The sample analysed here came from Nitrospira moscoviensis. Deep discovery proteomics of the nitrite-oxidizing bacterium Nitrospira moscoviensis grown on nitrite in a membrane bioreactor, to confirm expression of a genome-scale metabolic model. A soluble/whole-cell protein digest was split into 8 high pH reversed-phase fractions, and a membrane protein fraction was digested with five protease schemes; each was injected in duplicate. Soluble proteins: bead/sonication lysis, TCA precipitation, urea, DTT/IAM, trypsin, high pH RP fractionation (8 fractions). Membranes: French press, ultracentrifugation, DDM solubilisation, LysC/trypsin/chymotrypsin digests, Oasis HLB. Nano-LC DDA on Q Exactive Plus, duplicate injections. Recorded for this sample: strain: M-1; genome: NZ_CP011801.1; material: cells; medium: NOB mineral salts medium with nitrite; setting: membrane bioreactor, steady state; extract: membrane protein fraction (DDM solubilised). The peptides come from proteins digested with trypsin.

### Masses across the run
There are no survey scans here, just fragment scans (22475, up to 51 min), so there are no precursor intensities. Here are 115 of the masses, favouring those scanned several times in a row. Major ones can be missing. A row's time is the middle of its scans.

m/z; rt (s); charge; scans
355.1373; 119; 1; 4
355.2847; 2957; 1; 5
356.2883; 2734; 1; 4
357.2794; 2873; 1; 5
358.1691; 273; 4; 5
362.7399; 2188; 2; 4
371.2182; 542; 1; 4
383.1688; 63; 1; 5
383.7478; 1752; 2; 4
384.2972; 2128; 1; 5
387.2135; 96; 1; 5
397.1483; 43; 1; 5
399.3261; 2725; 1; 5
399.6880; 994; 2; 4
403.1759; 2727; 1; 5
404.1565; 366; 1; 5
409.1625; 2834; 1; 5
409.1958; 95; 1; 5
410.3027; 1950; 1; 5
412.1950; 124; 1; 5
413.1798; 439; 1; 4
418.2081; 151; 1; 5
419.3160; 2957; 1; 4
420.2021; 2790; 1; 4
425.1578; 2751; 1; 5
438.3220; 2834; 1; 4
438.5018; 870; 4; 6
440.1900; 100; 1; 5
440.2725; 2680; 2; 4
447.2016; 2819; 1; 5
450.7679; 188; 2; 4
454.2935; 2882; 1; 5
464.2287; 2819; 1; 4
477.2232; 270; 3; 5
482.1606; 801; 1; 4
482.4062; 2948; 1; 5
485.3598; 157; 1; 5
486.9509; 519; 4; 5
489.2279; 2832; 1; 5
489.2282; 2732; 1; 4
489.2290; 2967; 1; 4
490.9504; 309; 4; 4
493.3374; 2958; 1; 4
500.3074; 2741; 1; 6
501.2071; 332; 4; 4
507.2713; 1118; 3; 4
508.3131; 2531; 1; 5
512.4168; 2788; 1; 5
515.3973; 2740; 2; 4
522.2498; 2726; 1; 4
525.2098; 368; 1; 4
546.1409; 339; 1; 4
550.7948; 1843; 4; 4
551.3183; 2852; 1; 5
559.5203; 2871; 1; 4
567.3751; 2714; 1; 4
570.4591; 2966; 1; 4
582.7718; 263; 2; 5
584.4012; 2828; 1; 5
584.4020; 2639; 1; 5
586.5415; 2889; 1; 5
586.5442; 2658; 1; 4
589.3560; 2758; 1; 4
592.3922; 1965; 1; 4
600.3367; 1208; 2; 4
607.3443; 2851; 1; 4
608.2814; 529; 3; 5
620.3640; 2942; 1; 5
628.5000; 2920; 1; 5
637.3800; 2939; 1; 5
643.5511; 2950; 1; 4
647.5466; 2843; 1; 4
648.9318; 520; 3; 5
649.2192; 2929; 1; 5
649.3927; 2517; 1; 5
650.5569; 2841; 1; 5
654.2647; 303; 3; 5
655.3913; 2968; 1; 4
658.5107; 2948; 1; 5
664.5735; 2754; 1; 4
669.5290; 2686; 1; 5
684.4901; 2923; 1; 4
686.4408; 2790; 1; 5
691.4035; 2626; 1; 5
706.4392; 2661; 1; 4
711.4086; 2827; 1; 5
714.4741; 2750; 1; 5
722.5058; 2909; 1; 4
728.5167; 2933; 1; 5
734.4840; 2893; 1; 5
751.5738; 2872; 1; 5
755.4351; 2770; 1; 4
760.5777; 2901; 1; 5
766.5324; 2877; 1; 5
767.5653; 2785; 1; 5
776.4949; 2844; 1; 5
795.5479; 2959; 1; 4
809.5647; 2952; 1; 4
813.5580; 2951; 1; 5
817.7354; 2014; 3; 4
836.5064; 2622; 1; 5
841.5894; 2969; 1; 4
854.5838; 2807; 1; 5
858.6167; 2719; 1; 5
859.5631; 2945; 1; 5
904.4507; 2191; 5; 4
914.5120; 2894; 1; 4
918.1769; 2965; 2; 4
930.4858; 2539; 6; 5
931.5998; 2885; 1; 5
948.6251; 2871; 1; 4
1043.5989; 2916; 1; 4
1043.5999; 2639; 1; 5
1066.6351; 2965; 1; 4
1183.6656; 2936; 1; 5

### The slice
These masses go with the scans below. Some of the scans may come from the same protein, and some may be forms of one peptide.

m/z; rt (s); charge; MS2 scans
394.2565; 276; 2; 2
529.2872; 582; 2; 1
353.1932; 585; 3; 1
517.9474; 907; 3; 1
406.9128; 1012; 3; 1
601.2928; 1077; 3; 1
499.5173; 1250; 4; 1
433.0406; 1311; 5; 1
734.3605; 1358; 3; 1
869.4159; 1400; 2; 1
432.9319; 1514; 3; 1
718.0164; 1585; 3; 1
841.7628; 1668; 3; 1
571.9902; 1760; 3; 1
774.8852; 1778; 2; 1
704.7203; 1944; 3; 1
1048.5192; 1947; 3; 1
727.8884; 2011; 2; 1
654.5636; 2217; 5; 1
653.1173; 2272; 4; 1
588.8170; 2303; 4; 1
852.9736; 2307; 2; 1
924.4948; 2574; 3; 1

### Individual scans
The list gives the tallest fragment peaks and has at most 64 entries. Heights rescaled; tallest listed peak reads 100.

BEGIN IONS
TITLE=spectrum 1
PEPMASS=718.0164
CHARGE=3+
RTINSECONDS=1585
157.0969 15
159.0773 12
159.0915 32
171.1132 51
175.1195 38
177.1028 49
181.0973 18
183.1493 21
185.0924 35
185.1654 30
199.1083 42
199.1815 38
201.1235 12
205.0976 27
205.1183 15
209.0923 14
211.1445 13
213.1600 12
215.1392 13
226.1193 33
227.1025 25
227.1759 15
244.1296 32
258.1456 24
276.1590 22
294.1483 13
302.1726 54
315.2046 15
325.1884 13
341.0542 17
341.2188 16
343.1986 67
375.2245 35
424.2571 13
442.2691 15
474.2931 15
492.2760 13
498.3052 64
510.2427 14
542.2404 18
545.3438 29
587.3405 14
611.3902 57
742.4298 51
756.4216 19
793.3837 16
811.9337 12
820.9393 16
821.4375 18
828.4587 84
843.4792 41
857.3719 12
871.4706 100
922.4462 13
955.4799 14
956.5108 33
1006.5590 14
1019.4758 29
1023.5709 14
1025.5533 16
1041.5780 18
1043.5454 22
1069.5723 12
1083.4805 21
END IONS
Possible sequences: {"RLLDIMEPTPETM(ox)DSLM(ox)K": "90%"}
Peak labels: 871.4706: b7+ | 498.3052: b4+ | 611.3902: b5+ | 742.4298: b6+ | 843.4792: a7+ | 1019.4758: y9-CH4SO+ | 1083.4805: y9+ | 542.2404: y9++ | 1041.5780: a9+ | 510.2427: y9-CH4SO++ | 294.1483: y2+ | 1069.5723: b9+ | 857.3719: y7+

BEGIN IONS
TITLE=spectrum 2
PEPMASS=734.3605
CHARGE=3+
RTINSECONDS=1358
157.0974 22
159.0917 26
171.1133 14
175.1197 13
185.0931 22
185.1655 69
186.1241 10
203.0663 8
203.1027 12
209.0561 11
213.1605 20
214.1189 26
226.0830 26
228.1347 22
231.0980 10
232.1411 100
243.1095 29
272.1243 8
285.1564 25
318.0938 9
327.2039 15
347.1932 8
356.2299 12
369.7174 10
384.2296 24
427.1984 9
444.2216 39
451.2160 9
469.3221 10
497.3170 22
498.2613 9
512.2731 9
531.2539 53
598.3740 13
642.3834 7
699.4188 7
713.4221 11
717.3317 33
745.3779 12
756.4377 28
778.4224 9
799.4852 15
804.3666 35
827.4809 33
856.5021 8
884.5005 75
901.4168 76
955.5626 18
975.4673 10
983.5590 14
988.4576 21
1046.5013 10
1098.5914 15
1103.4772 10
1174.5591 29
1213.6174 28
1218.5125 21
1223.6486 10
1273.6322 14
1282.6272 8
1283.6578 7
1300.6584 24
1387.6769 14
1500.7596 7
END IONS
Possible sequences: {"RVQLTTGAGVDDSPSWSPDGR": "99%"}
Peak labels: 232.1411: y2+ | 901.4168: y8+ | 884.5005: b9+ | 531.2539: y5+ | 444.2216: y4+ | 804.3666: y7+ | 717.3317: y6+ | 827.4809: b8+ | 756.4377: b7+ | 1213.6174: b12+ | 159.0917: Imm-W | 285.1564: internal-GAGV | 384.2296: b3+ | 1300.6584: b13+ | 228.1347: internal-VQ | 157.0974: internal-GV | 497.3170: b4+ | 185.0931: internal-SP | 988.4576: y9+ | 1218.5125: y11+ | 1098.5914: b11+ | 799.4852: a8+ | 983.5590: b10+ | 598.3740: b5+ | 175.1197: y1+ | 203.1027: internal-TT | 1103.4772: y10+ | 369.7174: b7-H2O++ | 451.2160: y8++ | 427.1984: y4-NH3+ | 318.0938: internal-DDS | 856.5021: a9+ | 203.0663: internal-DS | 272.1243: internal-GVD | 1282.6272: b13-H2O+ | 699.4188: b6+

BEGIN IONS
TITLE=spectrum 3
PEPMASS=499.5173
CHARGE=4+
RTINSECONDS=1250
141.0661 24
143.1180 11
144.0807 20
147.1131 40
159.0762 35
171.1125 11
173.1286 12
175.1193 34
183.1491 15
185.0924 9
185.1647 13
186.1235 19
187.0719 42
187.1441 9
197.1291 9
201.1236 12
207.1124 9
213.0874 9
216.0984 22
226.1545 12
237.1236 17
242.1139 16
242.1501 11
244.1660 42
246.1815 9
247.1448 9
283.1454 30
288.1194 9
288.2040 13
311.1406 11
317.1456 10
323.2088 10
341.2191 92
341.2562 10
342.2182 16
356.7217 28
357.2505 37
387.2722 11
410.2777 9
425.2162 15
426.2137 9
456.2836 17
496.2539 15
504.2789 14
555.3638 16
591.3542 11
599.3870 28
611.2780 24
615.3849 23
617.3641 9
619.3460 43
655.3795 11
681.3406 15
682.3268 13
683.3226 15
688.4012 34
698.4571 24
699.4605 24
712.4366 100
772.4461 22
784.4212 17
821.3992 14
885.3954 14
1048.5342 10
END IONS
Possible sequences: {"KIVDYLSQTYEGKEPPK": "99%"}
Peak labels: 341.2191: y3+ | 619.3460: b5+ | 244.1660: y2+ | 147.1131: y1+ | 456.2836: b4+ | 784.4212: y7+ | 226.1545: y2-H2O+ | 655.3795: y6+ | 171.1125: y3++ | 591.3542: a5+ | 317.1456: internal-SQT | 323.2088: y3-H2O+ | 341.2562: b3+ | 1048.5342: y9+

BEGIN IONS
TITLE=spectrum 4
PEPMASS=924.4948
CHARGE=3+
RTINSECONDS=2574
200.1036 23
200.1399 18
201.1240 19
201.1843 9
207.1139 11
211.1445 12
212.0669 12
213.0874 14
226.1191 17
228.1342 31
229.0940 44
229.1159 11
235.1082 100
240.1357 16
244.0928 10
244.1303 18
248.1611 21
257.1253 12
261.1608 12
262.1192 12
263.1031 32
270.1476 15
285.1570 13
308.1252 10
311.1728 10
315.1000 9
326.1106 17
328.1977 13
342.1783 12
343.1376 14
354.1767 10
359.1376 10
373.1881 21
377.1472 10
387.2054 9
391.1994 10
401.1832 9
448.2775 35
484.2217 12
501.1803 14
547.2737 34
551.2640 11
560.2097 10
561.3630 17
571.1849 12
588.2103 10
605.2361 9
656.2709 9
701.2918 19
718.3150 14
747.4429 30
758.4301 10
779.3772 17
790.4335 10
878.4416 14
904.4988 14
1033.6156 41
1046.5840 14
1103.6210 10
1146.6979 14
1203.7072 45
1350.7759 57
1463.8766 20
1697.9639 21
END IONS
Possible sequences: not identified

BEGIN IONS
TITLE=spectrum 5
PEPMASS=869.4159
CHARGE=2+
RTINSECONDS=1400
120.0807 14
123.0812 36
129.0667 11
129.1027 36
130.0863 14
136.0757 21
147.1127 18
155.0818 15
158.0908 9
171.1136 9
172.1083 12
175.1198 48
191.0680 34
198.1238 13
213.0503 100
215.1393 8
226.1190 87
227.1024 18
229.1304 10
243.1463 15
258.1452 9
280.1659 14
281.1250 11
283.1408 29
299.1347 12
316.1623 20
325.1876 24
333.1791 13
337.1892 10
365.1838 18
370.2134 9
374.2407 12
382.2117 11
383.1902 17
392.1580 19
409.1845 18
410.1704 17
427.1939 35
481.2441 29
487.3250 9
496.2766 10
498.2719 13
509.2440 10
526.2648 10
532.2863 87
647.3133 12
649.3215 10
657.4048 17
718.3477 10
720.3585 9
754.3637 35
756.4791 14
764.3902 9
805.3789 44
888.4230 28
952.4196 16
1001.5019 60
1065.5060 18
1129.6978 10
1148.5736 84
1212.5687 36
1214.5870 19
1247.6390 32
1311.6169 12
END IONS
Possible sequences: {"SGGPQVFLM(ox)SADGSNVR": "99%"}
Peak labels: 532.2863: y5+ | 1148.5736: y11-CH4SO+ | 1001.5019: y10-CH4SO+ | 175.1198: y1+ | 805.3789: y8+ | 1212.5687: y11+ | 427.1939: b5+ | 1247.6390: y12-CH4SO+ | 283.1408: internal-GPQ | 888.4230: y9-CH4SO+ | 325.1876: internal-PQV | 1065.5060: y10+ | 409.1845: b5-H2O+ | 410.1704: b5-NH3+ | 952.4196: y9+ | 120.0807: Imm-F | 498.2719: a6+ | 647.3133: y6+ | 1311.6169: y12+ | 299.1347: b4+ | 382.2117: internal-GPQV | 281.1250: b4-H2O+ | 718.3477: y7+ | 526.2648: b6+ | 509.2440: b6-NH3+ | 158.0908: y1-NH3+ | 720.3585: y13++

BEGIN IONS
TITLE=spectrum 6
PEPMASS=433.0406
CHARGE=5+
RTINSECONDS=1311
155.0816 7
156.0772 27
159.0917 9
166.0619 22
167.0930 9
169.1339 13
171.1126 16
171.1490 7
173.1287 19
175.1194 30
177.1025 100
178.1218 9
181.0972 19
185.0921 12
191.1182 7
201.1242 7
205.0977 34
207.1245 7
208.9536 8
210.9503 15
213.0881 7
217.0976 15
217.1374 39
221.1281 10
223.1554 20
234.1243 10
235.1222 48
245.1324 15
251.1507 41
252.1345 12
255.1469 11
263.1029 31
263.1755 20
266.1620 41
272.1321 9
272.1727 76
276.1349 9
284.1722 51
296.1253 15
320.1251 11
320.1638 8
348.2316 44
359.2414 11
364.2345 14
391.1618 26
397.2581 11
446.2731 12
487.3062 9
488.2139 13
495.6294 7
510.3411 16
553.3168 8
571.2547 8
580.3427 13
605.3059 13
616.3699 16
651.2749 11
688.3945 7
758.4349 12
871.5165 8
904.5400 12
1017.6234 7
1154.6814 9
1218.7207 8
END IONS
Possible sequences: {"AGFDPTAPHLHLGHTVLIHK": "90%"}
Peak labels: 284.1722: y2+ | 266.1620: y2-H2O+ | 391.1618: b4+ | 510.3411: y4+ | 488.2139: b5+ | 904.5400: y8+ | 397.2581: y3+ | 1154.6814: y10+ | 276.1349: b3+ | 571.2547: b6-H2O+ | 1017.6234: y9+

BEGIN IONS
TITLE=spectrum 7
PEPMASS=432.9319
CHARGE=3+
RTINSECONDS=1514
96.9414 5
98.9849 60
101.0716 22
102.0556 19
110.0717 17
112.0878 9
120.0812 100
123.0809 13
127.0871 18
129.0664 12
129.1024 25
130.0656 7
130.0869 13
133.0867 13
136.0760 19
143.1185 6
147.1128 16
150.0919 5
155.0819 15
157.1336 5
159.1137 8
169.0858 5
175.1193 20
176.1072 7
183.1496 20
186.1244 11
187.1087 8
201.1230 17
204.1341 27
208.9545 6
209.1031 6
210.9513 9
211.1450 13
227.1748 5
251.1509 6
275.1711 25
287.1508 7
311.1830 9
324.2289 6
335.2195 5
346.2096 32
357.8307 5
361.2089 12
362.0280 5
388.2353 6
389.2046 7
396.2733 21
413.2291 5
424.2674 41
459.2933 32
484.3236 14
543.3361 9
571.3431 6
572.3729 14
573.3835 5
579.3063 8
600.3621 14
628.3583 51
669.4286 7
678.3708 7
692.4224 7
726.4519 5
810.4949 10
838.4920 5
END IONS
Possible sequences: {"RPGLFGPLLAAGK": "99%"}
Peak labels: 120.0812: Imm-F | 628.3583: b6+ | 424.2674: b4+ | 459.2933: y5+ | 346.2096: y4+ | 204.1341: y2+ | 129.1024: y1-H2O+ | 275.1711: y3+ | 101.0716: internal-AG-CO | 396.2733: a4+ | 183.1496: internal-PL-CO | 127.0871: internal-PG-CO | 147.1128: y1+ | 155.0819: internal-PG | 600.3621: a6+ | 572.3729: y6+ | 211.1450: internal-PL | 130.0869: y1-NH3+ | 129.0664: internal-AG | 186.1244: y2-H2O+ | 810.4949: a8+ | 311.1830: b3+ | 112.0878: Imm-R-NH3 | 187.1087: y2-NH3+ | 669.4286: y7+ | 571.3431: b5+ | 324.2289: internal-PLL | 838.4920: b8+ | 227.1748: internal-LL | 726.4519: y8+ | 335.2195: y7++

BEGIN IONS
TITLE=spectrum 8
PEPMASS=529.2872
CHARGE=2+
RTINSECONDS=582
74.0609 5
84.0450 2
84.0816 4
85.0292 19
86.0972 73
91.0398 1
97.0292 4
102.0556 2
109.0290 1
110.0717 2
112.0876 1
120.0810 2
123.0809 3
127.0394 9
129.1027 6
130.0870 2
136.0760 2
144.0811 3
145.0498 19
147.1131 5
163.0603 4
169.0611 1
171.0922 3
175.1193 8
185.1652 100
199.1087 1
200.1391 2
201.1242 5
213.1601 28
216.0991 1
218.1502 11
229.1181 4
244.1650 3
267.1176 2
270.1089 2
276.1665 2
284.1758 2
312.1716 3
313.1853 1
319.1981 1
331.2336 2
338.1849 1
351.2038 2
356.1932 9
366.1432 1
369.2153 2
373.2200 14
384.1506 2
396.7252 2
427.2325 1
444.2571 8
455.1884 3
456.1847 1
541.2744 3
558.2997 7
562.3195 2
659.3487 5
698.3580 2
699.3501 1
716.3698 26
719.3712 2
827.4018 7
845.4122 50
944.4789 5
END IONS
Possible sequences: {"LVEGTNAPTR": "99%"}
Peak labels: 185.1652: a2+ | 86.0972: Imm-L/I | 845.4122: y8+ | 213.1601: b2+ | 716.3698: y7+ | 373.2200: y3+ | 356.1932: y3-NH3+ | 175.1193: y1+ | 444.2571: y4+ | 827.4018: y8-H2O+ | 558.2997: y5+ | 201.1242: internal-VE-CO | 74.0609: Imm-T | 659.3487: y6+ | 944.4789: y9+ | 229.1181: internal-VE | 541.2744: y5-NH3+ | 102.0556: Imm-E | 276.1665: y2+ | 84.0450: Imm-E-H2O | 698.3580: y7-H2O+ | 427.2325: y4-NH3+ | 112.0876: Imm-R-NH3 | 216.0991: internal-TN | 699.3501: y7-NH3+ | 199.1087: internal-PT

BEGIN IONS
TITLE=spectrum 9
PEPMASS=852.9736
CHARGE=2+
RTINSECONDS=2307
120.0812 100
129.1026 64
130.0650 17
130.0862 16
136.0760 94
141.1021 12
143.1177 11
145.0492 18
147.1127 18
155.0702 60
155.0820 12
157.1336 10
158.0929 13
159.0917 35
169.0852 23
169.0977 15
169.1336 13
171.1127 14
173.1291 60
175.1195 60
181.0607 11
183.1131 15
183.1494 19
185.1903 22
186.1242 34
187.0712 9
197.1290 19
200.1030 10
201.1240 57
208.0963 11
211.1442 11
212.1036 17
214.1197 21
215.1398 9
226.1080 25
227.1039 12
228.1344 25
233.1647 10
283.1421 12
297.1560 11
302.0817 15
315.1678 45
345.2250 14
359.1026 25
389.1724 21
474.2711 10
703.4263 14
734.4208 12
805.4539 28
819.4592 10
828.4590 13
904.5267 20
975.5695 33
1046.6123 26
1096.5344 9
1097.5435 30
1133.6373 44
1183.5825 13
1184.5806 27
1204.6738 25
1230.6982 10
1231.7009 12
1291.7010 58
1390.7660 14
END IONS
Possible sequences: {"SLNVSASAAVALFEAVR": "99%"}
Peak labels: 120.0812: Imm-F | 175.1195: y1+ | 173.1291: a2+ | 1291.7010: y13+ | 201.1240: b2+ | 315.1678: b3+ | 1133.6373: y11+ | 186.1242: internal-NV-CO | 975.5695: y9+ | 805.4539: y7+ | 1046.6123: y10+ | 1204.6738: y12+ | 228.1344: internal-LN | 214.1197: internal-NV | 904.5267: y8+ | 183.1131: b2-H2O+ | 1390.7660: y14+ | 171.1127: internal-AV | 345.2250: y3+ | 158.0929: y1-NH3+ | 734.4208: y6+ | 297.1560: b3-H2O+ | 143.1177: internal-AV-CO | 474.2711: y4+

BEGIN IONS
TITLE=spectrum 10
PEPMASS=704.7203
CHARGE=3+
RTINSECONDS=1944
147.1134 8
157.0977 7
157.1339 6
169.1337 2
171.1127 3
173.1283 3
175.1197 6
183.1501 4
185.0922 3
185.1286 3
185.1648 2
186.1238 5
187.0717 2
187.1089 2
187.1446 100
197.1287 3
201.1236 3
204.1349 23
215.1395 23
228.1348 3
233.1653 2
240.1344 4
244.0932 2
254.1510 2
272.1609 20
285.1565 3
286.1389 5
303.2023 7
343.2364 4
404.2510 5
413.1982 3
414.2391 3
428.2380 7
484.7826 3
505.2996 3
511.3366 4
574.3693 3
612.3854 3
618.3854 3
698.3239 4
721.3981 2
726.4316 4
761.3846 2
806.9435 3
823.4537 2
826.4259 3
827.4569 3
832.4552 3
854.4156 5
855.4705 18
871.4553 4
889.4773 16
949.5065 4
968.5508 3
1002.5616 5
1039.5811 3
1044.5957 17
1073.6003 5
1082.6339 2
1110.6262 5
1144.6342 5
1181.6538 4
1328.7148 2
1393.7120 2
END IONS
Possible sequences: {"TLGVEGVQFHPESILTTVGK": "99%"}
Peak labels: 187.1446: a2+ | 215.1395: b2+ | 204.1349: y2+ | 272.1609: b3+ | 1044.5957: y10+ | 147.1134: y1+ | 303.2023: y3+ | 157.0977: internal-GV | 404.2510: y4+ | 186.1238: y2-H2O+ | 286.1389: internal-GVE | 1181.6538: y11+ | 949.5065: y18++ | 871.4553: y16++ | 285.1565: internal-GVQ | 505.2996: y5+ | 228.1348: internal-VQ | 806.9435: y15++ | 618.3854: y6+ | 201.1236: internal-SI | 171.1127: internal-LG | 173.1283: internal-SI-CO | 197.1287: b2-H2O+ | 254.1510: b3-H2O+ | 187.0717: internal-EG | 187.1089: y2-NH3+ | 1328.7148: y12+

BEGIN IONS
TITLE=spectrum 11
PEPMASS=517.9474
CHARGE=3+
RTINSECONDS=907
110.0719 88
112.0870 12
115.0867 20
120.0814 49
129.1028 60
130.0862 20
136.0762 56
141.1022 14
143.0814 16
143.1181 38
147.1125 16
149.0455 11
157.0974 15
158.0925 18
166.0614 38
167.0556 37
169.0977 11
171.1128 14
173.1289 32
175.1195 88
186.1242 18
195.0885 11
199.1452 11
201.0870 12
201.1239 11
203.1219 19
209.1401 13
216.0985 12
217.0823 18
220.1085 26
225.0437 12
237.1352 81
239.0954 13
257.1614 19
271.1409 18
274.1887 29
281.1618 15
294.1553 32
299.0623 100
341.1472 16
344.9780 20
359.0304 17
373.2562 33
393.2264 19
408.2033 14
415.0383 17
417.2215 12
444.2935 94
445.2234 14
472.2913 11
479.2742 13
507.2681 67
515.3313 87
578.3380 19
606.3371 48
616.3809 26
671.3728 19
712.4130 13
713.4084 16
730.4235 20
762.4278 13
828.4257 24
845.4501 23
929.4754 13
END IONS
Possible sequences: {"VHGVNVTDNTAAVVR": "99%"}
Peak labels: 444.2935: y4+ | 110.0719: Imm-H | 175.1195: y1+ | 515.3313: y5+ | 237.1352: b2+ | 507.2681: b5+ | 129.1028: internal-GV-CO | 606.3371: b6+ | 143.1181: internal-AV-CO | 373.2562: y3+ | 294.1553: b3+ | 173.1289: internal-VT-CO | 274.1887: y2+ | 616.3809: y6+ | 828.4257: y8-NH3+ | 845.4501: y8+ | 730.4235: y7+ | 115.0867: internal-AA-CO | 257.1614: y2-NH3+ | 393.2264: b4+ | 578.3380: a6+ | 271.1409: internal-GVN | 217.0823: internal-TD | 158.0925: y1-NH3+ | 143.0814: internal-AA | 157.0974: internal-GV | 408.2033: internal-HGVN | 171.1128: internal-AV | 209.1401: a2+ | 712.4130: y7-H2O+ | 929.4754: y9-NH3+ | 479.2742: a5+ | 216.0985: internal-NT | 112.0870: Imm-R-NH3 | 199.1452: internal-VV | 201.1239: internal-VT | 195.0885: internal-HG

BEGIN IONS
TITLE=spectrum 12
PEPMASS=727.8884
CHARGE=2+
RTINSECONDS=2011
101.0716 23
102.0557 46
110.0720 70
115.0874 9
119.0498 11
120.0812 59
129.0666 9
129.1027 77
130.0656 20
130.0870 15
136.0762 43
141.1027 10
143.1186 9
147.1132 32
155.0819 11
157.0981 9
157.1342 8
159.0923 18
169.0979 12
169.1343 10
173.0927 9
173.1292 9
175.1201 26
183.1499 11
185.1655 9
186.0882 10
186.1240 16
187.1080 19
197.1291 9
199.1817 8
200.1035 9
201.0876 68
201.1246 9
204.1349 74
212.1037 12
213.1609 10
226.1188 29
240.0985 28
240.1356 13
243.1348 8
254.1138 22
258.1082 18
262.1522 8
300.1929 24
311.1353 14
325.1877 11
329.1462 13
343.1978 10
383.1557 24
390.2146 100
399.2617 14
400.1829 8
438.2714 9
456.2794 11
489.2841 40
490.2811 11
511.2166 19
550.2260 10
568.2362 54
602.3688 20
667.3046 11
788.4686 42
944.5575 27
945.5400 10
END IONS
Possible sequences: {"(pyro)-QAAEQGVSVIVWGK": "99%"}
Peak labels: 390.2146: y3+ | 129.1027: y1-H2O+ | 204.1349: y2+ | 201.0876: internal-AE | 568.2362: b6+ | 102.0557: Imm-E | 788.4686: y7+ | 489.2841: y4+ | 147.1132: y1+ | 226.1188: a3+ | 240.0985: internal-EQ-H2O | 944.5575: y9+ | 300.1929: internal-SVI | 383.1557: b4+ | 101.0716: Imm-Q | 254.1138: b3+ | 602.3688: y5+ | 511.2166: b5+ | 187.1080: y2-NH3+ | 258.1082: internal-EQ | 159.0923: Imm-W | 186.1240: y2-H2O+ | 130.0870: y1-NH3+ | 311.1353: internal-AEQ-H2O | 399.2617: internal-VSVI | 329.1462: internal-AEQ | 667.3046: b7+ | 155.0819: a2+ | 550.2260: b6-H2O+ | 343.1978: internal-GVSV | 213.1609: internal-VI | 186.0882: internal-QG | 173.0927: internal-AE-CO | 185.1655: internal-VI-CO | 157.0981: internal-GV | 400.1829: internal-AAEQ

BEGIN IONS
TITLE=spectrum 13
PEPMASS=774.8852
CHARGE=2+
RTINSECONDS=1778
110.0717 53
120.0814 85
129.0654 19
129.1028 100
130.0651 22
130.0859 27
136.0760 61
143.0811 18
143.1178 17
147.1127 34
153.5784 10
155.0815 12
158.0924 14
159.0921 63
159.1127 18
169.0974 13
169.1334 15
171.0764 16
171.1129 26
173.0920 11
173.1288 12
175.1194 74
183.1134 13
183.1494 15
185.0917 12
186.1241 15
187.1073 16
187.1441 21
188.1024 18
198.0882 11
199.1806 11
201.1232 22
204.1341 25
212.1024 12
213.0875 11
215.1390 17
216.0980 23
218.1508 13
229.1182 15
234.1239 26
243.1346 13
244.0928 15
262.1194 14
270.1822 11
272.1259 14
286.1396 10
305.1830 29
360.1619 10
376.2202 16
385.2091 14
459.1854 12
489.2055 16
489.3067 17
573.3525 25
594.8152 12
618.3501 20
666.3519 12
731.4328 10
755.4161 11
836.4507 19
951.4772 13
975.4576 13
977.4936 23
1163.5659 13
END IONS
Possible sequences: {"NTQDIDMIELATGK": "99%"}
Peak labels: 129.1028: y1-H2O+ | 147.1127: y1+ | 305.1830: y3+ | 130.0859: y1-NH3+ | 204.1341: y2+ | 977.4936: y9+ | 216.0980: b2+ | 618.3501: y6+ | 188.1024: a2+ | 489.3067: y5+ | 376.2202: y4+ | 187.1073: y2-NH3+ | 489.2055: internal-DMIE | 186.1241: y2-H2O+ | 459.1854: b4+ | 198.0882: b2-H2O+ | 731.4328: y7+ | 360.1619: internal-IDM

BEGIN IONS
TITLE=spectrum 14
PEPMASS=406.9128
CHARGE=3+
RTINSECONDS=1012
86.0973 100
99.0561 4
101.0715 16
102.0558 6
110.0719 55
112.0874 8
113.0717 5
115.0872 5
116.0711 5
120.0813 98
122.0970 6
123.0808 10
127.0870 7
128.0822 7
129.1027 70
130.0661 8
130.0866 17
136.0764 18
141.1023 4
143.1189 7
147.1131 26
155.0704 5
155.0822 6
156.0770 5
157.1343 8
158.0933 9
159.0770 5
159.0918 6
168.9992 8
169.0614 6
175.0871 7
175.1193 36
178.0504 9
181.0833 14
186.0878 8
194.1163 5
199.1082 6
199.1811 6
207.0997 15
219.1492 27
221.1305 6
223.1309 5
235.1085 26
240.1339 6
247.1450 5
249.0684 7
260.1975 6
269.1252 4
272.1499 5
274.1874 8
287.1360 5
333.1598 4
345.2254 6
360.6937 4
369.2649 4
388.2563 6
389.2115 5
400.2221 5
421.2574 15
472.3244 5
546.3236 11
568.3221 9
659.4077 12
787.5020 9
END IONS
Possible sequences: {"VFGQKLSAGALK": "99%"}
Peak labels: 86.0973: Imm-L/I | 120.0813: Imm-F | 129.1027: y1-H2O+ | 219.1492: a2+ | 147.1131: y1+ | 130.0866: y1-NH3+ | 101.0715: Imm-Q | 659.4077: y7+ | 546.3236: y6+ | 787.5020: y8+ | 388.2563: y4+ | 260.1975: y2+ | 272.1499: b5-NH3++ | 247.1450: b2+ | 287.1360: internal-SAGA

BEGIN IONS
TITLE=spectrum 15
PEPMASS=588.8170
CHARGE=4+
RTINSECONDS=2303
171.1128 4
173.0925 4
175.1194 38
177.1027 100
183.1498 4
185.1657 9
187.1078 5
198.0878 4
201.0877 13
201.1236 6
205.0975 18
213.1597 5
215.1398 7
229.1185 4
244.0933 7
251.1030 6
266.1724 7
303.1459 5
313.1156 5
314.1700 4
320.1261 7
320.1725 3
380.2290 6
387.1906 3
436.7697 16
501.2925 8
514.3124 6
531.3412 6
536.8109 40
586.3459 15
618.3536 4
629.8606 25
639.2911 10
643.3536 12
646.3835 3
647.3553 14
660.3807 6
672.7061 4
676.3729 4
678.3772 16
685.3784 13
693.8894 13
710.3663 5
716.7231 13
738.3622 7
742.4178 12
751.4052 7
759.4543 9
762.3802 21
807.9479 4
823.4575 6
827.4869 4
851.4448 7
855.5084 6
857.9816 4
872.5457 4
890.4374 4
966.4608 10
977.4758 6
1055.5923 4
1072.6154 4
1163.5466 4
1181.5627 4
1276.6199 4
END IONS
Possible sequences: {"GFDYRVLDQSVAEIVETVRR": "99%"}
Peak labels: 177.1027: a2+ | 536.8109: y9++ | 175.1194: y1+ | 629.8606: y11++ | 205.0975: b2+ | 436.7697: y7++ | 678.3772: y17+++ | 586.3459: y10++ | 693.8894: y12++ | 685.3784: y12-NH3++ | 716.7231: y18+++ | 201.0877: internal-AE | 643.3536: y5-NH3+ | 742.4178: y6-NH3+ | 639.2911: b5+ | 759.4543: y6+ | 185.1657: internal-VL-CO | 501.2925: y8++ | 751.4052: y13++ | 738.3622: b6+ | 244.0933: internal-DQ | 320.1261: b3+ | 266.1724: y4++ | 851.4448: b7+ | 531.3412: y4+ | 201.1236: internal-TV | 380.2290: y6++ | 855.5084: y7-NH3+ | 660.3807: y5+ | 514.3124: y4-NH3+ | 710.3663: a6+ | 213.1597: internal-VL | 187.1078: internal-SV | 171.1128: internal-VA | 807.9479: y14++ | 173.0925: internal-AE-CO | 1055.5923: y9-NH3+ | 1163.5466: b10-H2O+ | 229.1185: internal-LD | 1072.6154: y9+ | 314.1700: internal-AEI | 1181.5627: b10+ | 387.1906: internal-SVAE | 320.1725: internal-YR

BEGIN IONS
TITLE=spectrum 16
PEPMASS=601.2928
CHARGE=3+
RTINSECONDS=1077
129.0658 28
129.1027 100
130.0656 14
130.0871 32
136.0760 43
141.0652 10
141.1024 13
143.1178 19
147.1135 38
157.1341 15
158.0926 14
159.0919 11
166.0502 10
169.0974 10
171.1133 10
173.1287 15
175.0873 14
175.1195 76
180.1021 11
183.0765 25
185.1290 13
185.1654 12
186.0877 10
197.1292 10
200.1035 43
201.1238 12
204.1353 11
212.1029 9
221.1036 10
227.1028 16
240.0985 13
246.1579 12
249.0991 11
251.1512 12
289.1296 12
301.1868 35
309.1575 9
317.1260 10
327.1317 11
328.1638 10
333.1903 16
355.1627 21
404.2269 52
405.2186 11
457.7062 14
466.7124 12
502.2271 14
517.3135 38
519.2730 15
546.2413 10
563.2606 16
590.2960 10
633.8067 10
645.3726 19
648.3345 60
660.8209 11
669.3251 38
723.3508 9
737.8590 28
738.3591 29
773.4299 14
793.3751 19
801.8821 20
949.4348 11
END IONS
Possible sequences: no peptide assigned

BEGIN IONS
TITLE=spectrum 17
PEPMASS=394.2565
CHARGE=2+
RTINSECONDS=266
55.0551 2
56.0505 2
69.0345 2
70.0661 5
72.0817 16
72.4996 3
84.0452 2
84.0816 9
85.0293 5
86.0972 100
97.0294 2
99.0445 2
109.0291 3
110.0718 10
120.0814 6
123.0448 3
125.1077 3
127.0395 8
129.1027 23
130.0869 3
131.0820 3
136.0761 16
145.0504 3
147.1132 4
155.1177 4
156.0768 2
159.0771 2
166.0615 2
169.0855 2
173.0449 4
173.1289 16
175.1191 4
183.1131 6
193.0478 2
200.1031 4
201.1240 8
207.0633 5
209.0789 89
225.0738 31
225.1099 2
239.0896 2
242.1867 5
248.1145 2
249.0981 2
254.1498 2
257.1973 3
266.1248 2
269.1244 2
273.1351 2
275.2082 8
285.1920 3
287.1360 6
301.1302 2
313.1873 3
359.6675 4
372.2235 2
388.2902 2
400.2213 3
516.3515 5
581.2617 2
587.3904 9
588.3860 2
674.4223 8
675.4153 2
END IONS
Possible sequences: {"LSAGALKK": "99%"}
Peak labels: 86.0972: Imm-L/I | 129.1027: y1-H2O+ | 173.1289: a2+ | 84.0816: Imm-K-NH3 | 587.3904: y6+ | 674.4223: y7+ | 275.2082: y2+ | 201.1240: b2+ | 183.1131: b2-H2O+ | 287.1360: internal-SAGA | 516.3515: y5+ | 147.1132: y1+ | 200.1031: internal-AGA | 400.2213: b5+ | 257.1973: y2-H2O+ | 130.0869: y1-NH3+ | 313.1873: internal-AGAL | 372.2235: a5+ | 254.1498: b3-H2O+ | 388.2902: y3+

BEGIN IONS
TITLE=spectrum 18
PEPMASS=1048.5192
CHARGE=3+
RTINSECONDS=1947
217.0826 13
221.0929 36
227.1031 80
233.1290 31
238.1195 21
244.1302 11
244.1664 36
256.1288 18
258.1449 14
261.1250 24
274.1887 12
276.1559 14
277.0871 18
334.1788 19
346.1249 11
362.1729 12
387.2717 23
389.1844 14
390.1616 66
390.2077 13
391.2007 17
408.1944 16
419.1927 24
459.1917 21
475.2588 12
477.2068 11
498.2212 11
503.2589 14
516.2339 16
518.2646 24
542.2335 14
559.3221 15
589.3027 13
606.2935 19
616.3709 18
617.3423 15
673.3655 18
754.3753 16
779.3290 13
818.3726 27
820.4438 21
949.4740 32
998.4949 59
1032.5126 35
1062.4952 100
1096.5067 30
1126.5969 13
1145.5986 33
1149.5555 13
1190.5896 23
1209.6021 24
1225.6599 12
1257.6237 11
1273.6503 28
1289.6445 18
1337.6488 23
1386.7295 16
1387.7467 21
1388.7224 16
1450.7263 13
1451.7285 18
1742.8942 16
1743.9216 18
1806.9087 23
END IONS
Possible sequences: {"STPEYIM(ox)ESIVAPSAYVVKPFPDNTM(ox)PK": "90%"}
Peak labels: 1062.4952: y9+ | 998.4949: y9-CH4SO+ | 244.1664: y2+ | 1032.5126: b19-H2O++ | 818.3726: y7+ | 419.1927: internal-PSAY | 518.2646: internal-PSAYV | 1190.5896: y10+ | 1806.9087: y16+ | 238.1195: internal-APS-H2O | 606.2935: y5+ | 334.1788: internal-AYV | 256.1288: internal-APS | 1289.6445: y11+ | 391.2007: y3+ | 1388.7224: y12+ | 754.3753: y7-CH4SO+ | 258.1449: a3+ | 1126.5969: y10-CH4SO+ | 779.3290: internal-PEYIM(ox)E | 1225.6599: y11-CH4SO+

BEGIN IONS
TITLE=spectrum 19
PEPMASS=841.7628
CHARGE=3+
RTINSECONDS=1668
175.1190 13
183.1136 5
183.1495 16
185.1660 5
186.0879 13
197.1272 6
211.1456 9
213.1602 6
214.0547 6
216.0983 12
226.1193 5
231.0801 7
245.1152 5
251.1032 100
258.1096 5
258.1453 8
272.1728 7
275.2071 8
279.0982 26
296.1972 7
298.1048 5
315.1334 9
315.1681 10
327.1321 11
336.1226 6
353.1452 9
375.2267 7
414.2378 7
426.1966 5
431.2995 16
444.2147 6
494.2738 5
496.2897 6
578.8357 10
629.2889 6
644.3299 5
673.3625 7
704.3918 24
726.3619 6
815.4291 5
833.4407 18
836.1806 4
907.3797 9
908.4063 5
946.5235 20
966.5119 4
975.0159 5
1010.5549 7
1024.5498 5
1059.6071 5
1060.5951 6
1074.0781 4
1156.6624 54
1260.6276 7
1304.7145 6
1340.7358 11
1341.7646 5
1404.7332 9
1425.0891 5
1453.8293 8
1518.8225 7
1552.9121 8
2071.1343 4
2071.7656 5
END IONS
Possible sequences: {"DYGQESQVVITM(ox)PLLEGTDGVKK": "99%"}
Peak labels: 251.1032: a2+ | 1156.6624: y11+ | 279.0982: b2+ | 704.3918: y7+ | 946.5235: y9+ | 833.4407: y8+ | 431.2995: y4+ | 183.1495: internal-PL-CO | 186.0879: internal-GQ | 216.0983: internal-SQ | 578.8357: y11++ | 315.1681: internal-SQV | 211.1456: internal-PL | 1404.7332: y13+ | 907.3797: b8+ | 315.1334: internal-GQE | 275.2071: y2+ | 1453.8293: y14-CH4SO+ | 414.2378: internal-SQVV | 213.1602: internal-VI | 336.1226: b3+ | 258.1096: internal-QE | 815.4291: y8-H2O+ | 1059.6071: y10+ | 185.1660: internal-VI-CO

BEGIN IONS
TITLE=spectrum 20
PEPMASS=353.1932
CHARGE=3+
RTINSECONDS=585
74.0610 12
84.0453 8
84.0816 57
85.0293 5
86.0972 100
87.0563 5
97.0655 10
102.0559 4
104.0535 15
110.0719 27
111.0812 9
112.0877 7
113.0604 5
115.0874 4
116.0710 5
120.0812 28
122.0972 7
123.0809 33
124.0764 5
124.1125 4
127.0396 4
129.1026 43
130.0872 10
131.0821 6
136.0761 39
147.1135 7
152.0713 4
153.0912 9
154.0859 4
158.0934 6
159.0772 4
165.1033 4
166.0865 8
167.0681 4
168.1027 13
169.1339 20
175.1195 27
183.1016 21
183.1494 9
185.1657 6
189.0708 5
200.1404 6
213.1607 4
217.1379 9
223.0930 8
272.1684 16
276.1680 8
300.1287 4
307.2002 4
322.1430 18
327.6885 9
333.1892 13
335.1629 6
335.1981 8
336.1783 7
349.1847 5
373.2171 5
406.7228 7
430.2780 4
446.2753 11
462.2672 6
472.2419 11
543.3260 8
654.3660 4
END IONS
The same neutral mass as scan 8, at another charge and at about the same time. Recurring here: scan 8's b2+, y1+, y2+ and y3+.
Possible sequences: {"LVEGTNAPTR": "90%"}
Peak labels: 86.0972: Imm-L/I | 175.1195: y1+ | 74.0610: Imm-T | 84.0453: Imm-E-H2O | 276.1680: y2+ | 112.0877: Imm-R-NH3 | 185.1657: a2+ | 158.0934: y1-NH3+ | 373.2171: y3+ | 87.0563: Imm-N | 102.0559: Imm-E | 213.1607: b2+

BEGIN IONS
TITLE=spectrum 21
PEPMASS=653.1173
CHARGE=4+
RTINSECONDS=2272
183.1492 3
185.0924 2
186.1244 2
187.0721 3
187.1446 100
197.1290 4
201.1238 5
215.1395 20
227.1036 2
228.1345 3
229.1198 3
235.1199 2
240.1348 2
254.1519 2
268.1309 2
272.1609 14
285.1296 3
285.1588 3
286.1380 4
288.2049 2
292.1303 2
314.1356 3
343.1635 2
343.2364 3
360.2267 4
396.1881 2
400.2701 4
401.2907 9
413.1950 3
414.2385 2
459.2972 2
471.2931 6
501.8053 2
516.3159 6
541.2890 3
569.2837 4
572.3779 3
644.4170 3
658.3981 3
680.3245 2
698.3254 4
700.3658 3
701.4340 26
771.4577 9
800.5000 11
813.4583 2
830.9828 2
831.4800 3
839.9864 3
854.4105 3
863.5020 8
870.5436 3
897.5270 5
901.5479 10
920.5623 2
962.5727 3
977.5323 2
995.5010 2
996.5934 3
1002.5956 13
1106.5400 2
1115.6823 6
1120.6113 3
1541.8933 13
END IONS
Relative to scan 10, this peptide measures about 497.30 Da heavier. Shared peaks include that scan's b2+ and b3+. Shifted by that mass: scan 10's y1+ to 644.4170 (y5+ here), y2+ to 701.4340 (y6+ here), y3+ to 800.5000 (y7+ here), y4+ to 901.5479 (y8+ here), y5+ to 1002.5956 (y9+ here).
Possible sequences: {"TLGVEGVQFHPESILTTVGKDLLR": "99%"}
Peak labels: 187.1446: a2+ | 701.4340: y6+ | 215.1395: b2+ | 272.1609: b3+ | 1002.5956: y9+ | 1541.8933: y14+ | 800.5000: y7+ | 901.5479: y8+ | 401.2907: y3+ | 771.4577: y14++ | 516.3159: y4+ | 1115.6823: y10+ | 201.1238: internal-SI | 197.1290: b2-H2O+ | 644.4170: y5+ | 413.1950: internal-QFH | 839.9864: y15++ | 187.0721: internal-EG | 285.1588: internal-GVQ | 831.4800: y15-NH3++ | 658.3981: y12++ | 314.1356: internal-PES | 229.1198: internal-VE | 228.1345: internal-VQ | 227.1036: internal-PE | 235.1199: internal-HP | 977.5323: y17++ | 343.1635: internal-GVEG | 186.1244: internal-GK | 288.2049: y2+ | 501.8053: y9++ | 414.2385: internal-GKDL | 254.1519: b3-H2O+ | 830.9828: y15-H2O++

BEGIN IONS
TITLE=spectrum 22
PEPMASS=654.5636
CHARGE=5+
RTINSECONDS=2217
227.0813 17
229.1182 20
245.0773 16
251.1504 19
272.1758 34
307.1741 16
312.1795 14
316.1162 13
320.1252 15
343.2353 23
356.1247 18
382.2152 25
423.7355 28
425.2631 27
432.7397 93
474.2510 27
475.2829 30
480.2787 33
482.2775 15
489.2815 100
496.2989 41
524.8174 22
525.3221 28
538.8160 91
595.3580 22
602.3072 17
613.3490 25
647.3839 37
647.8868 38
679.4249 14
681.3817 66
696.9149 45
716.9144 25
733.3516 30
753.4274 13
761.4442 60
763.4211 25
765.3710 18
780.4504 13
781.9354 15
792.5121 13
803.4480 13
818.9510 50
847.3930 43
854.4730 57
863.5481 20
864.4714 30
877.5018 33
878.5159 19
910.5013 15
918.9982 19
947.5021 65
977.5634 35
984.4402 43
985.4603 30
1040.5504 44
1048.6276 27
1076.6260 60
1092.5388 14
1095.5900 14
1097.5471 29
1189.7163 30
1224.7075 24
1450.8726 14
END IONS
Possible sequences: {"IGAIRHDTLVIWGEADEVFRLPVGQALHR": "99%"}
Peak labels: 489.2815: b9++ | 432.7397: b8++ | 538.8160: b10++ | 681.3817: y6+ | 947.5021: y17++ | 761.4442: y13++ | 1076.6260: b10+ | 854.4730: y15++ | 818.9510: y14++ | 696.9149: y12++ | 1040.5504: y18++ | 496.2989: y4+ | 647.8868: y11++ M+1 | 647.3839: y11++ | 977.5634: b9+ | 877.5018: y8+ | 480.2787: b9-H2O++ | 864.4714: b8+ | 1189.7163: b11+ | 423.7355: b8-H2O++ | 425.2631: y3+ | 1048.6276: a10+ | 763.4211: b7+ | 382.2152: b7++ | 716.9144: b13++ | 595.3580: b11++ | 229.1182: internal-EV | 251.1504: internal-LH | 918.9982: y16++ | 245.0773: internal-DE | 312.1795: y2+ | 316.1162: internal-EAD | 780.4504: y7+

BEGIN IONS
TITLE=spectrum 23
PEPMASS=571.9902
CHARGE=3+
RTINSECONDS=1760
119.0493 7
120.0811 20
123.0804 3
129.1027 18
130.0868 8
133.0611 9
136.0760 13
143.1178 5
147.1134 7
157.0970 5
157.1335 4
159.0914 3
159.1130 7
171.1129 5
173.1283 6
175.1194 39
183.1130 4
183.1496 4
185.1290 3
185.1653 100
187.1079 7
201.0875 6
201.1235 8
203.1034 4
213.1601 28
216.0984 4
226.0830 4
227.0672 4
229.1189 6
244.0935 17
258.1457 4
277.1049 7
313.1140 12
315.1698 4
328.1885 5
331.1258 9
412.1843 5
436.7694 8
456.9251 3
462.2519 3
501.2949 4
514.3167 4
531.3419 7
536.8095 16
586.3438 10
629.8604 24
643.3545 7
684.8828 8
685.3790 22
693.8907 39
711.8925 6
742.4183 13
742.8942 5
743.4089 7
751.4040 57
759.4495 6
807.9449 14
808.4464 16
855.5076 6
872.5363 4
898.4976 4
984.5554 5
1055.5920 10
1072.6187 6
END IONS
Relative to scan 15, this peptide measures about 638.29 Da lighter. Recurring here: that scan's y8++, y9+, y9++, y10++, y11++, y12++, y13++ and y14++. Shifted by that mass: that scan's b7+ to 213.1601 (b2+ here).
Possible sequences: {"VLDQSVAEIVETVRR": "99%"}
Peak labels: 185.1653: a2+ | 751.4040: y13++ | 175.1194: y1+ | 693.8907: y12++ | 213.1601: b2+ | 629.8604: y11++ | 685.3790: y12-NH3++ | 244.0935: internal-DQ | 536.8095: y9++ | 808.4464: y14++ M+1 | 807.9449: y14++ | 742.4183: y6-NH3+ | 313.1140: internal-DQS-H2O | 1055.5920: y9-NH3+ | 586.3438: y10++ | 331.1258: internal-DQS | 684.8828: y12-H2O++ | 436.7694: y7++ | 201.1235: internal-TV | 531.3419: y4+ | 159.1130: internal-SV-CO | 643.3545: y5-NH3+ | 187.1079: internal-SV | 201.0875: internal-AE | 759.4495: y6+ | 855.5076: y7-NH3+ | 1072.6187: y9+ | 173.1283: internal-TV-CO | 229.1189: internal-LD | 742.8942: y13-NH3++ | 328.1885: b3+ | 984.5554: y8-NH3+ | 143.1178: internal-VA-CO | 171.1129: internal-VA | 216.0984: internal-QS | 258.1457: internal-SVA | 514.3167: y4-NH3+ | 872.5363: y7+ | 183.1130: internal-TV-H2O | 315.1698: internal-QSV | 501.2949: y8++

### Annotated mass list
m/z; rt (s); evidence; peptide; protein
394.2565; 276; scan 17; LSAGALKK; Putative dihem cytochrome c (A0A0K2GGR8)
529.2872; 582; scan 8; LVEGTNAPTR; Putative dihem cytochrome c (A0A0K2GGR8)
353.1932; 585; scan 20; LVEGTNAPTR; Putative dihem cytochrome c (A0A0K2GGR8)
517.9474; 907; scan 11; VHGVNVTDNTAAVVR; metF
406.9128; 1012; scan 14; VFGQKLSAGALK; Putative dihem cytochrome c (A0A0K2GGR8)
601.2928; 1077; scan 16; no label; -
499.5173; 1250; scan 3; KIVDYLSQTYEGKEPPK; Putative dihem cytochrome c (A0A0K2GGR8)
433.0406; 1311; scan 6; AGFDPTAPHLHLGHTVLIHK; tyrS
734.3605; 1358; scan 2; RVQLTTGAGVDDSPSWSPDGR; tolB
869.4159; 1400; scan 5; SGGPQVFLM(ox)SADGSNVR; tolB
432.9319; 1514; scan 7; RPGLFGPLLAAGK; Putative 2-hydroxy-6-ketonona-2,4-dienedioate hydrolase (A0A0K2G9B0)
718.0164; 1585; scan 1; RLLDIMEPTPETM(ox)DSLM(ox)K; rpsJ
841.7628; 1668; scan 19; DYGQESQVVITM(ox)PLLEGTDGVKK; tyrS
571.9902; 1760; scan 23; VLDQSVAEIVETVRR; rpsJ
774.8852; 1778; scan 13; NTQDIDMIELATGK; tolB
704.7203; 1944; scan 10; TLGVEGVQFHPESILTTVGK; pabA
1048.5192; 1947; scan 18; STPEYIM(ox)ESIVAPSAYVVKPFPDNTM(ox)PK; Putative dihem cytochrome c (A0A0K2GGR8)
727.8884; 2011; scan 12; (pyro)-QAAEQGVSVIVWGK; tolB
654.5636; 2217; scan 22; IGAIRHDTLVIWGEADEVFRLPVGQALHR; Putative 2-hydroxy-6-ketonona-2,4-dienedioate hydrolase (A0A0K2G9B0)
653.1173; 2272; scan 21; TLGVEGVQFHPESILTTVGKDLLR; pabA
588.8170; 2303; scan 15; GFDYRVLDQSVAEIVETVRR; rpsJ
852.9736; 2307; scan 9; SLNVSASAAVALFEAVR; yacO
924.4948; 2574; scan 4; no label; -

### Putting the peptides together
- Scans 1, 15 and 23: 3 peptides of Small ribosomal subunit protein uS10 (rpsJ, A0A0K2G9K4). These scans cover residues 13-32 and 73-90 of its 103 residues.
- Scans 2, 5, 12 and 13: 4 peptides of Protein TolB (tolB, A0A0K2GGW8). These scans cover residues 99-112, 232-245, 319-335 and 379-399 of its 442 residues.
- Scans 3, 8, 14, 17, 18 and 20: 5 peptides of Putative dihem cytochrome c (NITMOv2_3642, A0A0K2GGR8). These scans cover residues 358-367 and 379-435 of its 437 residues.
- Scans 6 and 19: 2 peptides of Tyrosine--tRNA ligase (tyrS, A0A0K2GCB0). These scans cover residues 42-61 and 208-230 of its 403 residues.
- Scans 7 and 22: 2 peptides of Putative 2-hydroxy-6-ketonona-2,4-dienedioate hydrolase (NITMOv2_1094, A0A0K2G9B0). These scans cover residues 206-218 and 231-259 of its 294 residues.
- Scans 10 and 21: 2 peptides of Aminodeoxychorismate synthase, subunit II (pabA, A0A0K2GDM0). These scans cover residues 159-182 of its 187 residues.